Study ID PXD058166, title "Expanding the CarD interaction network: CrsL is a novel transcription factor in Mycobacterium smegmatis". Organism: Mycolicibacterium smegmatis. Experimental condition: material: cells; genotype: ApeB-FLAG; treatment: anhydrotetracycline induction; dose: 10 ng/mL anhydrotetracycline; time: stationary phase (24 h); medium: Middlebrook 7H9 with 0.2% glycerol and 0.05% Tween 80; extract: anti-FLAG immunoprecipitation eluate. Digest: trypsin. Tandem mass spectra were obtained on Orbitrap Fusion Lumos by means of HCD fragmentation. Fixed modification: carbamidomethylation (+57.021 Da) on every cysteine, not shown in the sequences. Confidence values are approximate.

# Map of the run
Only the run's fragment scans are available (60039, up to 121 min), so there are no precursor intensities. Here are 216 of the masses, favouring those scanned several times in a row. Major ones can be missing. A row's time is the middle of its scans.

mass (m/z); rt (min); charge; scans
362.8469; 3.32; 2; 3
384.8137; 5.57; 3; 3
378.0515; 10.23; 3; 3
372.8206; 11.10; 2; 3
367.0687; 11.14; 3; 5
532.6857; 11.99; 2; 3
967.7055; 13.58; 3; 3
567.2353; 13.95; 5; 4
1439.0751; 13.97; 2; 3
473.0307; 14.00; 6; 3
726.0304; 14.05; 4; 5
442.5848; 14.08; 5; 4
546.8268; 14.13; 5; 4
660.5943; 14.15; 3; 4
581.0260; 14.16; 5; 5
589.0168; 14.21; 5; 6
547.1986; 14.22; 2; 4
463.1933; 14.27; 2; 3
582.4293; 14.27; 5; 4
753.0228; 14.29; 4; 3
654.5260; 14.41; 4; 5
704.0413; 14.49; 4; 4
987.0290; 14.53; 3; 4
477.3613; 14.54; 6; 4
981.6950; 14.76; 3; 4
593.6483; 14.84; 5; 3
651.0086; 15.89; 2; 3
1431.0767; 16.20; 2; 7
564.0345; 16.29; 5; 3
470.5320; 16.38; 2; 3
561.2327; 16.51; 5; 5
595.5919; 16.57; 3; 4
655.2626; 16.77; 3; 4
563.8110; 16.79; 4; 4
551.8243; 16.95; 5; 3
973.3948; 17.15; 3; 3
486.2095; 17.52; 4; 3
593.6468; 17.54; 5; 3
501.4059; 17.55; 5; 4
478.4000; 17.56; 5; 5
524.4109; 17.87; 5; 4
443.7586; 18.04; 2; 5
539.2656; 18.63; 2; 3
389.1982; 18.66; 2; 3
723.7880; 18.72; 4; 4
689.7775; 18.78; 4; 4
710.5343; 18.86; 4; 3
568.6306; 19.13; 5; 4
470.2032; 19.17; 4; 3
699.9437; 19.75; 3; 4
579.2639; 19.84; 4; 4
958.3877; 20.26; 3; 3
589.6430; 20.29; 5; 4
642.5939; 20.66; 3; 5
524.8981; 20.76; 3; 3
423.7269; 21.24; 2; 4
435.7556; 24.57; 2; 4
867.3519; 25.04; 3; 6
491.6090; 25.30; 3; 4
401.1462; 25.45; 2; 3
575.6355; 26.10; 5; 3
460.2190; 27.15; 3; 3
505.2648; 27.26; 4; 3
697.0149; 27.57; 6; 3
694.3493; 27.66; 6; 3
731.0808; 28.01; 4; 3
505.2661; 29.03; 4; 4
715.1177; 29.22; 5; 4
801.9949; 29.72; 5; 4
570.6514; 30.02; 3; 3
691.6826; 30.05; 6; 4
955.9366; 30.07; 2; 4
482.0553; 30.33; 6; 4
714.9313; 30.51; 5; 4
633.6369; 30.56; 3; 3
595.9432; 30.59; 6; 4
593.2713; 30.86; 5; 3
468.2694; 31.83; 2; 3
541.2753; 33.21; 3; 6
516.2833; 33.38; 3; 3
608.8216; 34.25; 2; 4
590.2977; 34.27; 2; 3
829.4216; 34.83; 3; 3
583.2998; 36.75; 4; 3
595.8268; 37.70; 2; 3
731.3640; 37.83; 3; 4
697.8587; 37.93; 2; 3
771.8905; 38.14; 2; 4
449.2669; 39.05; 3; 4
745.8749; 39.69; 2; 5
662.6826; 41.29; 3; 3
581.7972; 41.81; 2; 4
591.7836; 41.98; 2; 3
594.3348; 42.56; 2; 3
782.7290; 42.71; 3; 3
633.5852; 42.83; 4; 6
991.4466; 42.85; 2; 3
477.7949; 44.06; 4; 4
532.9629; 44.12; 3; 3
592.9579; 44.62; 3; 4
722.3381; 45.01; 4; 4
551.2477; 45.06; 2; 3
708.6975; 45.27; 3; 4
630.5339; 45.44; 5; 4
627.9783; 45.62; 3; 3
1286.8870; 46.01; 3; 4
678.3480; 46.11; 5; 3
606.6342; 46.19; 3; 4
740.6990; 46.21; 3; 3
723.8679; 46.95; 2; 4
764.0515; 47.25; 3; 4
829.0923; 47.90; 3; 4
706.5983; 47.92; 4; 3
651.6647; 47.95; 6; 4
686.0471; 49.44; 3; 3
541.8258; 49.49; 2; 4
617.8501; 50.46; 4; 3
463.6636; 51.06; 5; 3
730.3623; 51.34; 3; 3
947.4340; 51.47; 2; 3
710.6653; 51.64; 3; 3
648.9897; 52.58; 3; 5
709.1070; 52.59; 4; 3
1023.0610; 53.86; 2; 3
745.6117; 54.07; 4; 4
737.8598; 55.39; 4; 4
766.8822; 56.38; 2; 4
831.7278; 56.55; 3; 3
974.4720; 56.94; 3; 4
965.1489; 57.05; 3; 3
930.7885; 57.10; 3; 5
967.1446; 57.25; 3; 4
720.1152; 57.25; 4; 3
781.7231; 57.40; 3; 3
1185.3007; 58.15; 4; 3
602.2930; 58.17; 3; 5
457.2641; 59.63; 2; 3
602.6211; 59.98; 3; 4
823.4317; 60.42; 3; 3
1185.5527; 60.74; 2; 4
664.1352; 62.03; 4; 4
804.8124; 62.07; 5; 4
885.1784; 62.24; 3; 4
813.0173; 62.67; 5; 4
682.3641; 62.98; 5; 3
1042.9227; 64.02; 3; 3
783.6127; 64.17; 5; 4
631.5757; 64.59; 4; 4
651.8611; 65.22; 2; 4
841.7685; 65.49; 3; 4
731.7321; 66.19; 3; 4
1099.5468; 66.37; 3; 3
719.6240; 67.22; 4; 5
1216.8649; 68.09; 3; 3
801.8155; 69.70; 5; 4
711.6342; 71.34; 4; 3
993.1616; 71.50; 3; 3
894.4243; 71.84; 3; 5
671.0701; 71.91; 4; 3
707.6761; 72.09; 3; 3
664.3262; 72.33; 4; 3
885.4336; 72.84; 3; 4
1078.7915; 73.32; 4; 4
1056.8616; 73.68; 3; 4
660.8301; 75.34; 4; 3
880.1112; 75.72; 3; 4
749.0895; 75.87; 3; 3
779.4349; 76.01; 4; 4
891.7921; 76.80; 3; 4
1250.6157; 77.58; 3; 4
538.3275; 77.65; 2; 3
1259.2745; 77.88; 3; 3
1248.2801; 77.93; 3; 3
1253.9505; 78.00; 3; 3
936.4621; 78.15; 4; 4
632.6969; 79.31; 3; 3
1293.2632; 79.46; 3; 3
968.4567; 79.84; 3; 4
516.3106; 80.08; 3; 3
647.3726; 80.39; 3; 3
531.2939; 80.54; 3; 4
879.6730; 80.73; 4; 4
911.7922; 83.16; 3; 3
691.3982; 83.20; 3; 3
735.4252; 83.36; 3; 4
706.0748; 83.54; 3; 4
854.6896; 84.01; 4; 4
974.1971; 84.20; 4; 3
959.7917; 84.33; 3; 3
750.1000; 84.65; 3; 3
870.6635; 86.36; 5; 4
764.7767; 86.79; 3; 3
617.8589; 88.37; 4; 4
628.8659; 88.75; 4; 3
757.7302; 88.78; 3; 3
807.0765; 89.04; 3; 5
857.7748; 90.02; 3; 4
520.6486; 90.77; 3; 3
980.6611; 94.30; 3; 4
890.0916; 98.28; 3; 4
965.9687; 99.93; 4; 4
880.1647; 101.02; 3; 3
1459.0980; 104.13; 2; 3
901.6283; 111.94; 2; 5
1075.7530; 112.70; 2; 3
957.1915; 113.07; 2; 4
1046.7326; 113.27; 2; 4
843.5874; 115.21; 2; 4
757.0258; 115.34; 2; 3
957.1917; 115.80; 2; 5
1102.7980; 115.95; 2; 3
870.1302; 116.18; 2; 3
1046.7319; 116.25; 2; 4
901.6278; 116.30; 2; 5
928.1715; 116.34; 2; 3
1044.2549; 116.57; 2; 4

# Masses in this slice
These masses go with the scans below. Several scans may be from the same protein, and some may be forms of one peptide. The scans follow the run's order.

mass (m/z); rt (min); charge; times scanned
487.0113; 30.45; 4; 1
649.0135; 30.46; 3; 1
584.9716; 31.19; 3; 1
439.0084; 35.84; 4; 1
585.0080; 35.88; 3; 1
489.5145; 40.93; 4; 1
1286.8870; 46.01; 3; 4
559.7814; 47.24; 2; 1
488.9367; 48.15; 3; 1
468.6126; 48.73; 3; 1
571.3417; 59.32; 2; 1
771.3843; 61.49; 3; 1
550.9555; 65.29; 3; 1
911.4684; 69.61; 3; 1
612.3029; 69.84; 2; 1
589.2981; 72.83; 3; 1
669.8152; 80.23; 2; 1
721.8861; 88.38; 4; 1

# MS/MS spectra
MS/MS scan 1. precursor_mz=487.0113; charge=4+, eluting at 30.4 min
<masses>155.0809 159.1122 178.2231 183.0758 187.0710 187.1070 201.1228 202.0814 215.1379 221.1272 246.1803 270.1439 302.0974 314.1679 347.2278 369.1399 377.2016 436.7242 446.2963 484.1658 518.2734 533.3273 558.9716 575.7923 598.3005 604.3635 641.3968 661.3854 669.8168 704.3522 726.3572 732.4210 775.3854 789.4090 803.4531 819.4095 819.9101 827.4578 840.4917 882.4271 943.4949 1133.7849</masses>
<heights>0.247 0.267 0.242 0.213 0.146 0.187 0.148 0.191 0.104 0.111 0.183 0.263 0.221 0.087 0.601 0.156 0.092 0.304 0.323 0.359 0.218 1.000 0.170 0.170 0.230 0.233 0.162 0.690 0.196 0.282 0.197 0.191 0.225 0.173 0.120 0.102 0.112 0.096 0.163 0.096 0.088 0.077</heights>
Call: EAADDAKAKLEAAGASVTVK
Chance of being right: 90%
Runners-up: none in contention
Protein: Large ribosomal subunit protein bL12 (rplL, I7G5C1)
Fragment matches: 533.3273 y5 | 661.3854 y7 | 347.2278 y3 | 484.1658 b5-H2O | 446.2963 y4 | 159.1122 int SV-CO | 604.3635 y6 | 598.3005 b12-H2O 2+ | 302.0974 int ADD | 183.0758 b2-H2O | 732.4210 y8 | 187.1070 int SV | 246.1803 y2 | 369.1399 b4-H2O | 201.1228 int VT | 187.0710 int AD | 803.4531 y9 | 215.1379 y4-NH3 2+ | 882.4271 b9-H2O | 314.1679 int LEA

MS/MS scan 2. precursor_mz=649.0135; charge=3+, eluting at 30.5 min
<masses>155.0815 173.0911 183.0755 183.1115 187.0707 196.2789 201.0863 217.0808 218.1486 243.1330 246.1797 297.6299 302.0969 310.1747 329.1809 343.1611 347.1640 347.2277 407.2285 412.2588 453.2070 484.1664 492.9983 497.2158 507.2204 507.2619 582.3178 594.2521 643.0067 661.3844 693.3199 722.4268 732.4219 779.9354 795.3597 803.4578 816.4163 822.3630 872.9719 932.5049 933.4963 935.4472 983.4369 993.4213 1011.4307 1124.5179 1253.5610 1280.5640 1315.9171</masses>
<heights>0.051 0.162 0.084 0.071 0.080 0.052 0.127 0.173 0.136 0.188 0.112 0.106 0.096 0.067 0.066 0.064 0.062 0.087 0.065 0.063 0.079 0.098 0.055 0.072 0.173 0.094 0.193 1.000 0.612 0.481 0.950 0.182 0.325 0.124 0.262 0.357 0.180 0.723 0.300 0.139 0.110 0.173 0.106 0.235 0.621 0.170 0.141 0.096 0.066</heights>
Same neutral mass as scan 1, at another charge and at about the same time. Shared peaks include that scan's y2, y3, y7, y8 and y9.
Call: EAADDAKAKLEAAGASVTVK
Chance of being right: 90%
Runners-up: none in contention
Protein: Large ribosomal subunit protein bL12 (rplL, I7G5C1)
Fragment matches: 643.0067 precursor-H2O 3+ | 661.3844 y7 | 803.4578 y9 | 732.4219 y8 | 872.9719 y18 2+ | 582.3178 y18 3+ | 722.4268 y15 2+ | 173.0911 a2 | 932.5049 y10 | 201.0863 b2 | 779.9354 y16 2+ | 246.1797 y2 | 484.1664 b5-H2O | 302.0969 int ADD | 507.2619 b10 2+ | 347.2277 y3 | 183.0755 b2-H2O

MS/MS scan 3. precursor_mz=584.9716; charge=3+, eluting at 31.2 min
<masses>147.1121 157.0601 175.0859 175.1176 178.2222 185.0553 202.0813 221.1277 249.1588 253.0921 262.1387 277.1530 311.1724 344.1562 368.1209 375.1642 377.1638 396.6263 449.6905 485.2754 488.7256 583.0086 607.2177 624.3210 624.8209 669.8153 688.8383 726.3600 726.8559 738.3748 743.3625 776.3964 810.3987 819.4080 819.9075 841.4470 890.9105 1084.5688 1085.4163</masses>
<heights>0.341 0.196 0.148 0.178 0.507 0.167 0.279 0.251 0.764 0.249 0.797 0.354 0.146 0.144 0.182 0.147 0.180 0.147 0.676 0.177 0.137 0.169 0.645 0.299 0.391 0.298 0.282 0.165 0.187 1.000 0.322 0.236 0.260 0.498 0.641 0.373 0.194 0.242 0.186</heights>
Call: IYVEYDKNNPELVR isolated at M+1
Chance of being right: 99%
Runners-up: none in contention
Protein: Conserved transmembrane protein (MSMEI_1078, I7FFB0)
Fragment matches: 738.3748 y12 2+ | 249.1588 a2 | 819.9075 y13 2+ | 624.8209 y10 2+ isotope | 841.4470 y7 | 277.1530 b2 | 624.3210 y10 2+ | 688.8383 y11 2+ | 1084.5688 y9 | 175.1176 y1 | 485.2754 y8 2+

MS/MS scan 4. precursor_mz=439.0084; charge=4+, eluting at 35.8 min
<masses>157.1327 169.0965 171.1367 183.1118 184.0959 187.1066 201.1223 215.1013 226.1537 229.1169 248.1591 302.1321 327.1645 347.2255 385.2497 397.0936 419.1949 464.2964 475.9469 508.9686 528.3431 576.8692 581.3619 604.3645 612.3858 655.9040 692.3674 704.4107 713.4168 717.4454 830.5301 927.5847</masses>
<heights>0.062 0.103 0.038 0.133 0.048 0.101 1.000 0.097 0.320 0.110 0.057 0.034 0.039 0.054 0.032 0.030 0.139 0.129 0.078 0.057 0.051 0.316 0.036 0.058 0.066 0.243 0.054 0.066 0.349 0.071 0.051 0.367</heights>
Call: DLVDSAPKPLLEKVTK
Chance of being right: 99%
Runners-up: none in contention
Protein: Large ribosomal subunit protein bL12 (rplL, I7G5C1)
Fragment matches: 201.1223 a2 | 927.5847 y8 | 713.4168 y13 2+ | 226.1537 int PK | 576.8692 y10 2+ | 655.9040 y12 2+ | 464.2964 y8 2+ | 229.1169 b2 | 169.0965 int AP | 187.1066 int VD-CO | 215.1013 int VD | 475.9469 y13 3+ | 717.4454 y6 | 612.3858 y11 2+ | 704.4107 y13-H2O 2+ | 604.3645 y5 | 248.1591 y2 | 508.9686 y14 3+ | 347.2255 y3 | 830.5301 y7 | 528.3431 y9 2+ | 581.3619 int PLLEK | 302.1321 int VDS

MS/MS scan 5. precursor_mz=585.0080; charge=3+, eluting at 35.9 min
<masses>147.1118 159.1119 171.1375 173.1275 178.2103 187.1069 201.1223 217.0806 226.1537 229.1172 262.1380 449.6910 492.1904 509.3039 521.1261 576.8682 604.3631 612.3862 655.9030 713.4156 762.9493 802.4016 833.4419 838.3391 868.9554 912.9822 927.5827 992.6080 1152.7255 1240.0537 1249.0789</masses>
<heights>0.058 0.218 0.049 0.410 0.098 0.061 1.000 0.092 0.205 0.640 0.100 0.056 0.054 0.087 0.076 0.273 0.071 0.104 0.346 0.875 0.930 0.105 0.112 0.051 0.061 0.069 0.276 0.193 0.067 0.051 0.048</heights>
The same neutral mass as scan 4, in a different charge state and at about the same time. Recurring here: that scan's b2, y5, y8, y10 2+, y11 2+, y12 2+ and y13 2+.
Call: DLVDSAPKPLLEKVTK
Chance of being right: 99%
Runners-up: none in contention
Protein: Large ribosomal subunit protein bL12 (rplL, I7G5C1)
Fragment matches: 201.1223 a2 | 762.9493 y14 2+ | 713.4156 y13 2+ | 229.1172 b2 | 655.9030 y12 2+ | 927.5827 y8 | 576.8682 y10 2+ | 226.1537 int PK | 612.3862 y11 2+ | 604.3631 y5 | 1152.7255 y10 | 147.1118 y1

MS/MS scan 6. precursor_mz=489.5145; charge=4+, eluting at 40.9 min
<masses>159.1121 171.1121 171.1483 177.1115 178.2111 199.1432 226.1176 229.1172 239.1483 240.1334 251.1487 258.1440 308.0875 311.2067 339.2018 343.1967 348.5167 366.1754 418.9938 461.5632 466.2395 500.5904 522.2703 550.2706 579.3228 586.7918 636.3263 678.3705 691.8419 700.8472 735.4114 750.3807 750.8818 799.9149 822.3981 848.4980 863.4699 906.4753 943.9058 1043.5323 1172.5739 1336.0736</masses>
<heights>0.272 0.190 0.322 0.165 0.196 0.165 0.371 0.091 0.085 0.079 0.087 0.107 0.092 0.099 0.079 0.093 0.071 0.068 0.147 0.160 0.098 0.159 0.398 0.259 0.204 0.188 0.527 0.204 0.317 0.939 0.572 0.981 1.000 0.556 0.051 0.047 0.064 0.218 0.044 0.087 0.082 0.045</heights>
Call: LGSVVVEVEHLDKGFNGR
Chance of being right: 99%
Runners-up: none in contention
Protein: Energy-dependent translational throttle protein EttA (ettA, I7FI28)
Fragment matches: 750.8818 y13 2+ isotope | 750.3807 y13 2+ | 700.8472 y12 2+ | 799.9149 y14 2+ | 636.3263 y11 2+ | 522.2703 y9 2+ | 171.1483 int VV-CO | 691.8419 y12-H2O 2+ | 550.2706 y5 | 906.4753 y8 | 678.3705 y6 | 171.1121 b2 | 586.7918 y10 2+ | 199.1432 int VV | 500.5904 y13 3+ | 258.1440 b3 | 343.1967 int GSVV | 229.1172 int VE | 1043.5323 y9 | 251.1487 int HL | 1172.5739 y10 | 339.2018 b4-H2O | 240.1334 b3-H2O | 348.5167 y9 3+ | 366.1754 int VEH

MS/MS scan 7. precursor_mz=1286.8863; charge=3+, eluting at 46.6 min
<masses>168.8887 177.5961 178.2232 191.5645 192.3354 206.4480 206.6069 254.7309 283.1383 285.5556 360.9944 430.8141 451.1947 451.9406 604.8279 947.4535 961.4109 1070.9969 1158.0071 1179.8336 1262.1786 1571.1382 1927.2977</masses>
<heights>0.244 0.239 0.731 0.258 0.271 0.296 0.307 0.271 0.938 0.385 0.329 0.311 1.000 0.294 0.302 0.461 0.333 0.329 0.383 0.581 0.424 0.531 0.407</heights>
Call: unknown

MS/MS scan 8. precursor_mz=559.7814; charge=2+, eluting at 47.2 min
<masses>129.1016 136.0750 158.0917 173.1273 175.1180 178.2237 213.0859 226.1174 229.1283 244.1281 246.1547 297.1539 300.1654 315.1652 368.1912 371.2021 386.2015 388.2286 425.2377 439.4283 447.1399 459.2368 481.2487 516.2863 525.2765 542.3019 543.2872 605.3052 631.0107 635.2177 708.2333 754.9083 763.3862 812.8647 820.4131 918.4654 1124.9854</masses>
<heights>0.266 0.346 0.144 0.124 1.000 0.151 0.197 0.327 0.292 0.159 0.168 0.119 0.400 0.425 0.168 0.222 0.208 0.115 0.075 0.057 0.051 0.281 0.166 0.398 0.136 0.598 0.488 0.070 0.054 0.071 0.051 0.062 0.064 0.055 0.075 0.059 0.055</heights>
Call: unidentified

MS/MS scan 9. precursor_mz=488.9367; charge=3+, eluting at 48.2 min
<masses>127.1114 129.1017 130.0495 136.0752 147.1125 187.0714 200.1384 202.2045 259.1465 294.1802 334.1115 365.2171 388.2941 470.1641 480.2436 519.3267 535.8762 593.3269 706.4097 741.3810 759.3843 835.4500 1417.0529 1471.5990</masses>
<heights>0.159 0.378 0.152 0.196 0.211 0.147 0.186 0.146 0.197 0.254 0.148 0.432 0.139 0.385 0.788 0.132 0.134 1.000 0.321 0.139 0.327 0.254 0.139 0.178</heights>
Call: AKLSTEELLDAFK
Chance of being right: 99%
Runners-up: none in contention
Protein: Large ribosomal subunit protein bL12 (rplL, I7G5C1)
Fragment matches: 593.3269 y5 | 480.2436 y4 | 365.2171 y3 | 129.1017 y1-H2O | 759.3843 b7 | 706.4097 y6 | 294.1802 y2 | 835.4500 y7 | 147.1125 y1 | 200.1384 b2 | 187.0714 int DA | 741.3810 b7-H2O

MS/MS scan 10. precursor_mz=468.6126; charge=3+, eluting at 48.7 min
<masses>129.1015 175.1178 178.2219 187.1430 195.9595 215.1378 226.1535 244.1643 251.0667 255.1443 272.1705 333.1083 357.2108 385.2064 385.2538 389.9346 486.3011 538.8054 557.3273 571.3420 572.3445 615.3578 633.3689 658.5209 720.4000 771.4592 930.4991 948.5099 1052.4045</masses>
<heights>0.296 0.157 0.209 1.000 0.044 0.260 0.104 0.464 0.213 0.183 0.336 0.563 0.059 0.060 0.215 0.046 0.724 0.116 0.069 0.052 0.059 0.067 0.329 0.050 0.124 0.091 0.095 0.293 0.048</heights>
Call: TLIKDLSFTLPR
Chance of being right: 99%
Runners-up: none in contention
Protein: Energy-dependent translational throttle protein EttA (ettA, I7FI28)
Fragment matches: 187.1430 a2 | 486.3011 y4 | 272.1705 y2 | 633.3689 y5 | 948.5099 y8 | 215.1378 b2 | 385.2538 y3 | 255.1443 y2-NH3 | 175.1178 y1 | 720.4000 y6 | 538.8054 y9 2+ | 930.4991 y8-H2O | 771.4592 b7 | 615.3578 b11 2+ | 357.2108 int IKD | 571.3420 b5

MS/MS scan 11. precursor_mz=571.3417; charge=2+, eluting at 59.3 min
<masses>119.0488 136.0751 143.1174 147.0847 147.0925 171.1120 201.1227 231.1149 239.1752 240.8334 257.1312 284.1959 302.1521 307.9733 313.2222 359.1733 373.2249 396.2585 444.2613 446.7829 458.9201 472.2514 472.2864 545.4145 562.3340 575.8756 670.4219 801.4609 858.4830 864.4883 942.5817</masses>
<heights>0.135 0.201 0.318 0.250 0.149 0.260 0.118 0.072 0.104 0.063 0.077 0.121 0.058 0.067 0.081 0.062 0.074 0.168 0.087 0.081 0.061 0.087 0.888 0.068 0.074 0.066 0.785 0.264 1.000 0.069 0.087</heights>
Call: GLLGMVVPSLR
Chance of being right: 99%
Runners-up: none in contention
Protein: Limonene-1,2-epoxide hydrolase (MSMEI_2632, I7FC36)
Fragment matches: 858.4830 y8 | 472.2864 y4 | 670.4219 y6 | 143.1174 a2 | 801.4609 y7 | 171.1120 b2 | 284.1959 b3 | 201.1227 int SL | 562.3340 precursor-H2O 2+ | 231.1149 int MV | 302.1521 int LGM

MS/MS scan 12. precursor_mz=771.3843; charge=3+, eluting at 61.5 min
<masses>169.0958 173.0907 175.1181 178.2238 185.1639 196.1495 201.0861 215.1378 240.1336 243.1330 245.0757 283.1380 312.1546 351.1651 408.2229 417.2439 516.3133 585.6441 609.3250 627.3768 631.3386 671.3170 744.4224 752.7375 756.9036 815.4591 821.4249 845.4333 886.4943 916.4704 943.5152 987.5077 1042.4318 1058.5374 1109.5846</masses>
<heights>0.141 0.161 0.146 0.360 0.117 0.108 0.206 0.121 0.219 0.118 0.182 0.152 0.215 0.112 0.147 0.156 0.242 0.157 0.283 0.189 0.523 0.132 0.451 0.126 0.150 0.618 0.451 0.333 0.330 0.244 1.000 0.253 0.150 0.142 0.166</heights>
Call: ASFDETKLAENYGAALDEVLR
Chance of being right: 90%
Runners-up: none in contention
Protein: Large ribosomal subunit protein uL1 (rplA, A0QS46)
Fragment matches: 943.5152 y9 | 815.4591 y7 | 631.3386 y5 | 744.4224 y6 | 886.4943 y8 | 516.3133 y4 | 175.1181 y1
Probable co-eluting peptide: AEPAAPAPVEKPTAAPVDEIAAAAEEVAAQAK, 4+, precursor 771.65. Ions: 201.0861 b2 | 417.2439 y4 | 845.4333 y8 | 916.4704 y9 | 987.5077 y10 | 1058.5374 y11

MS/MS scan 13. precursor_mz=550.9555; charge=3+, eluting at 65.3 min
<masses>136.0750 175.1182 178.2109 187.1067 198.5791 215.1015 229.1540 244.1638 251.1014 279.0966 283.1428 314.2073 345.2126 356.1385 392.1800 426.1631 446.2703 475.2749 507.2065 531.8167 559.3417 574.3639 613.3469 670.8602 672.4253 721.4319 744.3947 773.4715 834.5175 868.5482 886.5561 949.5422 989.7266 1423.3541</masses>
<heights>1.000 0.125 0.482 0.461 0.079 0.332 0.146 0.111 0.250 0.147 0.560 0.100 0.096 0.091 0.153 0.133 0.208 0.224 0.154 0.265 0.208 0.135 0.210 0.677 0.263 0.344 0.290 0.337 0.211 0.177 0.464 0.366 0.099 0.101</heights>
Call: YFDYLDIFKATVR
Chance of being right: 99%
Runners-up: none in contention
Protein: Limonene-1,2-epoxide hydrolase (MSMEI_2632, I7FC36)
Fragment matches: 136.0750 imm. Y | 670.8602 y11 2+ | 283.1428 a2 | 949.5422 y8 | 721.4319 y6 | 744.3947 y12 2+ | 531.8167 y9 2+ | 251.1014 int DY-CO | 475.2749 y8 2+ | 834.5175 y7 | 613.3469 y10 2+ | 446.2703 y4 | 507.2065 int DYLD | 392.1800 int DYL | 279.0966 int DY | 574.3639 y5 | 426.1631 b3 | 175.1182 y1

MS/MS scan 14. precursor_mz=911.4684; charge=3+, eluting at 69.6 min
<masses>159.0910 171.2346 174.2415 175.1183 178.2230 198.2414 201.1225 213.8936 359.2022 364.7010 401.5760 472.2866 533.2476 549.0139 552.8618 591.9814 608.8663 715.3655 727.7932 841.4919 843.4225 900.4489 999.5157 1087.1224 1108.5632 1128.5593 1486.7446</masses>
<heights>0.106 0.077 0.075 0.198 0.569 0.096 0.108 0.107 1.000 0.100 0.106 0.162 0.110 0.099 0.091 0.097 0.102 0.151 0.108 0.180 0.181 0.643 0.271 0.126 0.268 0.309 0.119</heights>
Call: KTVWQVVSDGLDYIEVGQNEIPSR
Chance of being right: 90%
Runners-up: none in contention
Protein: Energy-dependent translational throttle protein EttA (ettA, I7FI28)
Fragment matches: 359.2022 y3 | 900.4489 y8 | 1128.5593 y10 | 999.5157 y9 | 175.1183 y1 | 843.4225 y7 | 841.4919 b7 | 472.2866 y4 | 715.3655 y6 | 201.1225 int TV | 159.0910 imm. W

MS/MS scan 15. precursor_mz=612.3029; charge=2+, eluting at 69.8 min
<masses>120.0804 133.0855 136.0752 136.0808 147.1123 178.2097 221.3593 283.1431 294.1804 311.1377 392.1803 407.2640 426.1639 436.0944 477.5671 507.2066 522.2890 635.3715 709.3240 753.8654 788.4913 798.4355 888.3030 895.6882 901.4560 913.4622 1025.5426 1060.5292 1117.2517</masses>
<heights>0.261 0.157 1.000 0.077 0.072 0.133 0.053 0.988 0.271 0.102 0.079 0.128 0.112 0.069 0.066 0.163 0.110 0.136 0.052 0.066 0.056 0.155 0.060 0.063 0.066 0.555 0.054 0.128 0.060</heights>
Compared with scan 13, the neutral mass is about 427.25 Da lighter. Shared peaks include scan 13's b3. Moved by the same mass: scan 13's y5 to 147.1123 (y1 here), y6 to 294.1804 (y2 here), y7 to 407.2640 (y3 here), y8 to 522.2890 (y4 here).
Call: YFDYLDIFK
Chance of being right: 99%
Runners-up: none in contention
Protein: Limonene-1,2-epoxide hydrolase (MSMEI_2632, I7FC36)
Fragment matches: 136.0752 imm. Y | 283.1431 a2 | 913.4622 y7 | 294.1804 y2 | 120.0804 imm. F | 507.2066 int DYLD | 798.4355 y6 | 635.3715 y5 | 1060.5292 y8 | 407.2640 y3 | 426.1639 b3 | 522.2890 y4 | 311.1377 b2 | 392.1803 int DYL | 147.1123 y1

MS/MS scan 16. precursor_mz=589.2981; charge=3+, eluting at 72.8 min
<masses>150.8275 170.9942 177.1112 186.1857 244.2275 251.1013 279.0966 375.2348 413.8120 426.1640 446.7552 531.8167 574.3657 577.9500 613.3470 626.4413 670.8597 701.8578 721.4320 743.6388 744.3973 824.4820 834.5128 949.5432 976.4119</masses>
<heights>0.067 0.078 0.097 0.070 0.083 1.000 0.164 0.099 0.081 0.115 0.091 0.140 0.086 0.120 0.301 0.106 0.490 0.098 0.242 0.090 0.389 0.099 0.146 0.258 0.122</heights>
Relative to scan 13, the neutral mass is about 115.03 Da heavier. Recurring here: that scan's y5, y6, y7, y8, y9 2+, y10 2+, y11 2+ and y12 2+.
Call: DYFDYLDIFKATVR
Chance of being right: 99%
Runners-up: none in contention
Protein: Limonene-1,2-epoxide hydrolase (MSMEI_2632, I7FC36)
Fragment matches: 251.1013 a2 | 670.8597 y11 2+ | 744.3973 y12 2+ | 613.3470 y10 2+ | 949.5432 y8 | 721.4320 y6 | 279.0966 b2 | 834.5128 y7 | 531.8167 y9 2+ | 426.1640 b3 | 375.2348 y3 | 574.3657 y5

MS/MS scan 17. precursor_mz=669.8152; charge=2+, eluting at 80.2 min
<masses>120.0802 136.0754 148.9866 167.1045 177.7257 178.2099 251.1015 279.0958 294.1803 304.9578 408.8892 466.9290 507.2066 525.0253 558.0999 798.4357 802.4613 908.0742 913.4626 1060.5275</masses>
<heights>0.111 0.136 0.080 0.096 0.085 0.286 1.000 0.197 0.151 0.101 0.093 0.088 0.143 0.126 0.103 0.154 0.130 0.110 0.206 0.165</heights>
Against scan 15, this peptide measures about 115.02 Da heavier. Shared peaks include scan 15's y2, y6, y7 and y8.
Call: DYFDYLDIFK
Chance of being right: 90%
Runners-up: none in contention
Protein: Limonene-1,2-epoxide hydrolase (MSMEI_2632, I7FC36)
Fragment matches: 251.1015 a2 | 913.4626 y7 | 279.0958 b2 | 1060.5275 y8 | 798.4357 y6 | 294.1803 y2 | 507.2066 int DYLD | 136.0754 imm. Y | 120.0802 imm. F

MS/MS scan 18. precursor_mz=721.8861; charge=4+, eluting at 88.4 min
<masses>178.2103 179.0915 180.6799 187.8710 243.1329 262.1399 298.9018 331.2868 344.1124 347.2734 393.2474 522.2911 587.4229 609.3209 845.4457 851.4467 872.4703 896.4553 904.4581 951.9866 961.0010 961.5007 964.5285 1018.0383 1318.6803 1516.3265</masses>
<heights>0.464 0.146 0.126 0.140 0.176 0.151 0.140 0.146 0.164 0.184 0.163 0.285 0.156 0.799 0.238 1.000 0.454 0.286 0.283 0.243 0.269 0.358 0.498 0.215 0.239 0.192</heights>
Call: AKLSTEELLDAFKEMTLLELSEFVK
Chance of being right: 90%
Runners-up: none in contention
Protein: Large ribosomal subunit protein bL12 (rplL, I7G5C1)
Fragment matches: 851.4467 y7 | 609.3209 y5 | 964.5285 y8 | 872.4703 b8 | 961.5007 b17 2+ isotope | 522.2911 y4 | 904.4581 b16 2+ | 961.0010 b17 2+ | 951.9866 b17-H2O 2+ | 1318.6803 b12 | 243.1329 int EL | 393.2474 y3

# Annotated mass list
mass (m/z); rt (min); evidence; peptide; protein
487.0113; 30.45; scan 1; EAADDAKAKLEAAGASVTVK; rplL
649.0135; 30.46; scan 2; EAADDAKAKLEAAGASVTVK; rplL
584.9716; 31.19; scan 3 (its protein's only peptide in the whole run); IYVEYDKNNPELVR isolated at M+1; Conserved transmembrane protein (I7FFB0) (rests on one peptide)
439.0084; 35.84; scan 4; DLVDSAPKPLLEKVTK; rplL
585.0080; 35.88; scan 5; DLVDSAPKPLLEKVTK; rplL
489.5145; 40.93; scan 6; LGSVVVEVEHLDKGFNGR; ettA
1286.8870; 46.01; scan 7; not assigned; -
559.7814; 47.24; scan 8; not assigned; -
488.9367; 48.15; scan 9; AKLSTEELLDAFK; rplL
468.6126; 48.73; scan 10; TLIKDLSFTLPR; ettA
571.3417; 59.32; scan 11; GLLGMVVPSLR; Limonene-1,2-epoxide hydrolase (I7FC36)
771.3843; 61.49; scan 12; ASFDETKLAENYGAALDEVLR; rplA
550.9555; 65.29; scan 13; YFDYLDIFKATVR; Limonene-1,2-epoxide hydrolase (I7FC36)
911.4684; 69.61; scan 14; KTVWQVVSDGLDYIEVGQNEIPSR; ettA
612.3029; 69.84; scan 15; YFDYLDIFK; Limonene-1,2-epoxide hydrolase (I7FC36)
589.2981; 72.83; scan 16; DYFDYLDIFKATVR; Limonene-1,2-epoxide hydrolase (I7FC36)
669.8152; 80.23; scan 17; DYFDYLDIFK; Limonene-1,2-epoxide hydrolase (I7FC36)
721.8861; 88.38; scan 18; AKLSTEELLDAFKEMTLLELSEFVK; rplL

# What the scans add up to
- Scans 1, 2, 4, 5, 9 and 18: 4 peptides of Large ribosomal subunit protein bL12 (rplL, I7G5C1). These scans cover residues 2-26 and 95-130 of its 130 residues.
- Scans 6, 10 and 14: 3 peptides of Energy-dependent translational throttle protein EttA (ettA, I7FI28). These scans cover residues 316-345 and 399-422 of its 557 residues.
- Scans 11, 13, 15, 16 and 17: 5 peptides of Limonene-1,2-epoxide hydrolase (MSMEI_2632, I7FC36). These scans cover residues 115-139 of its 142 residues.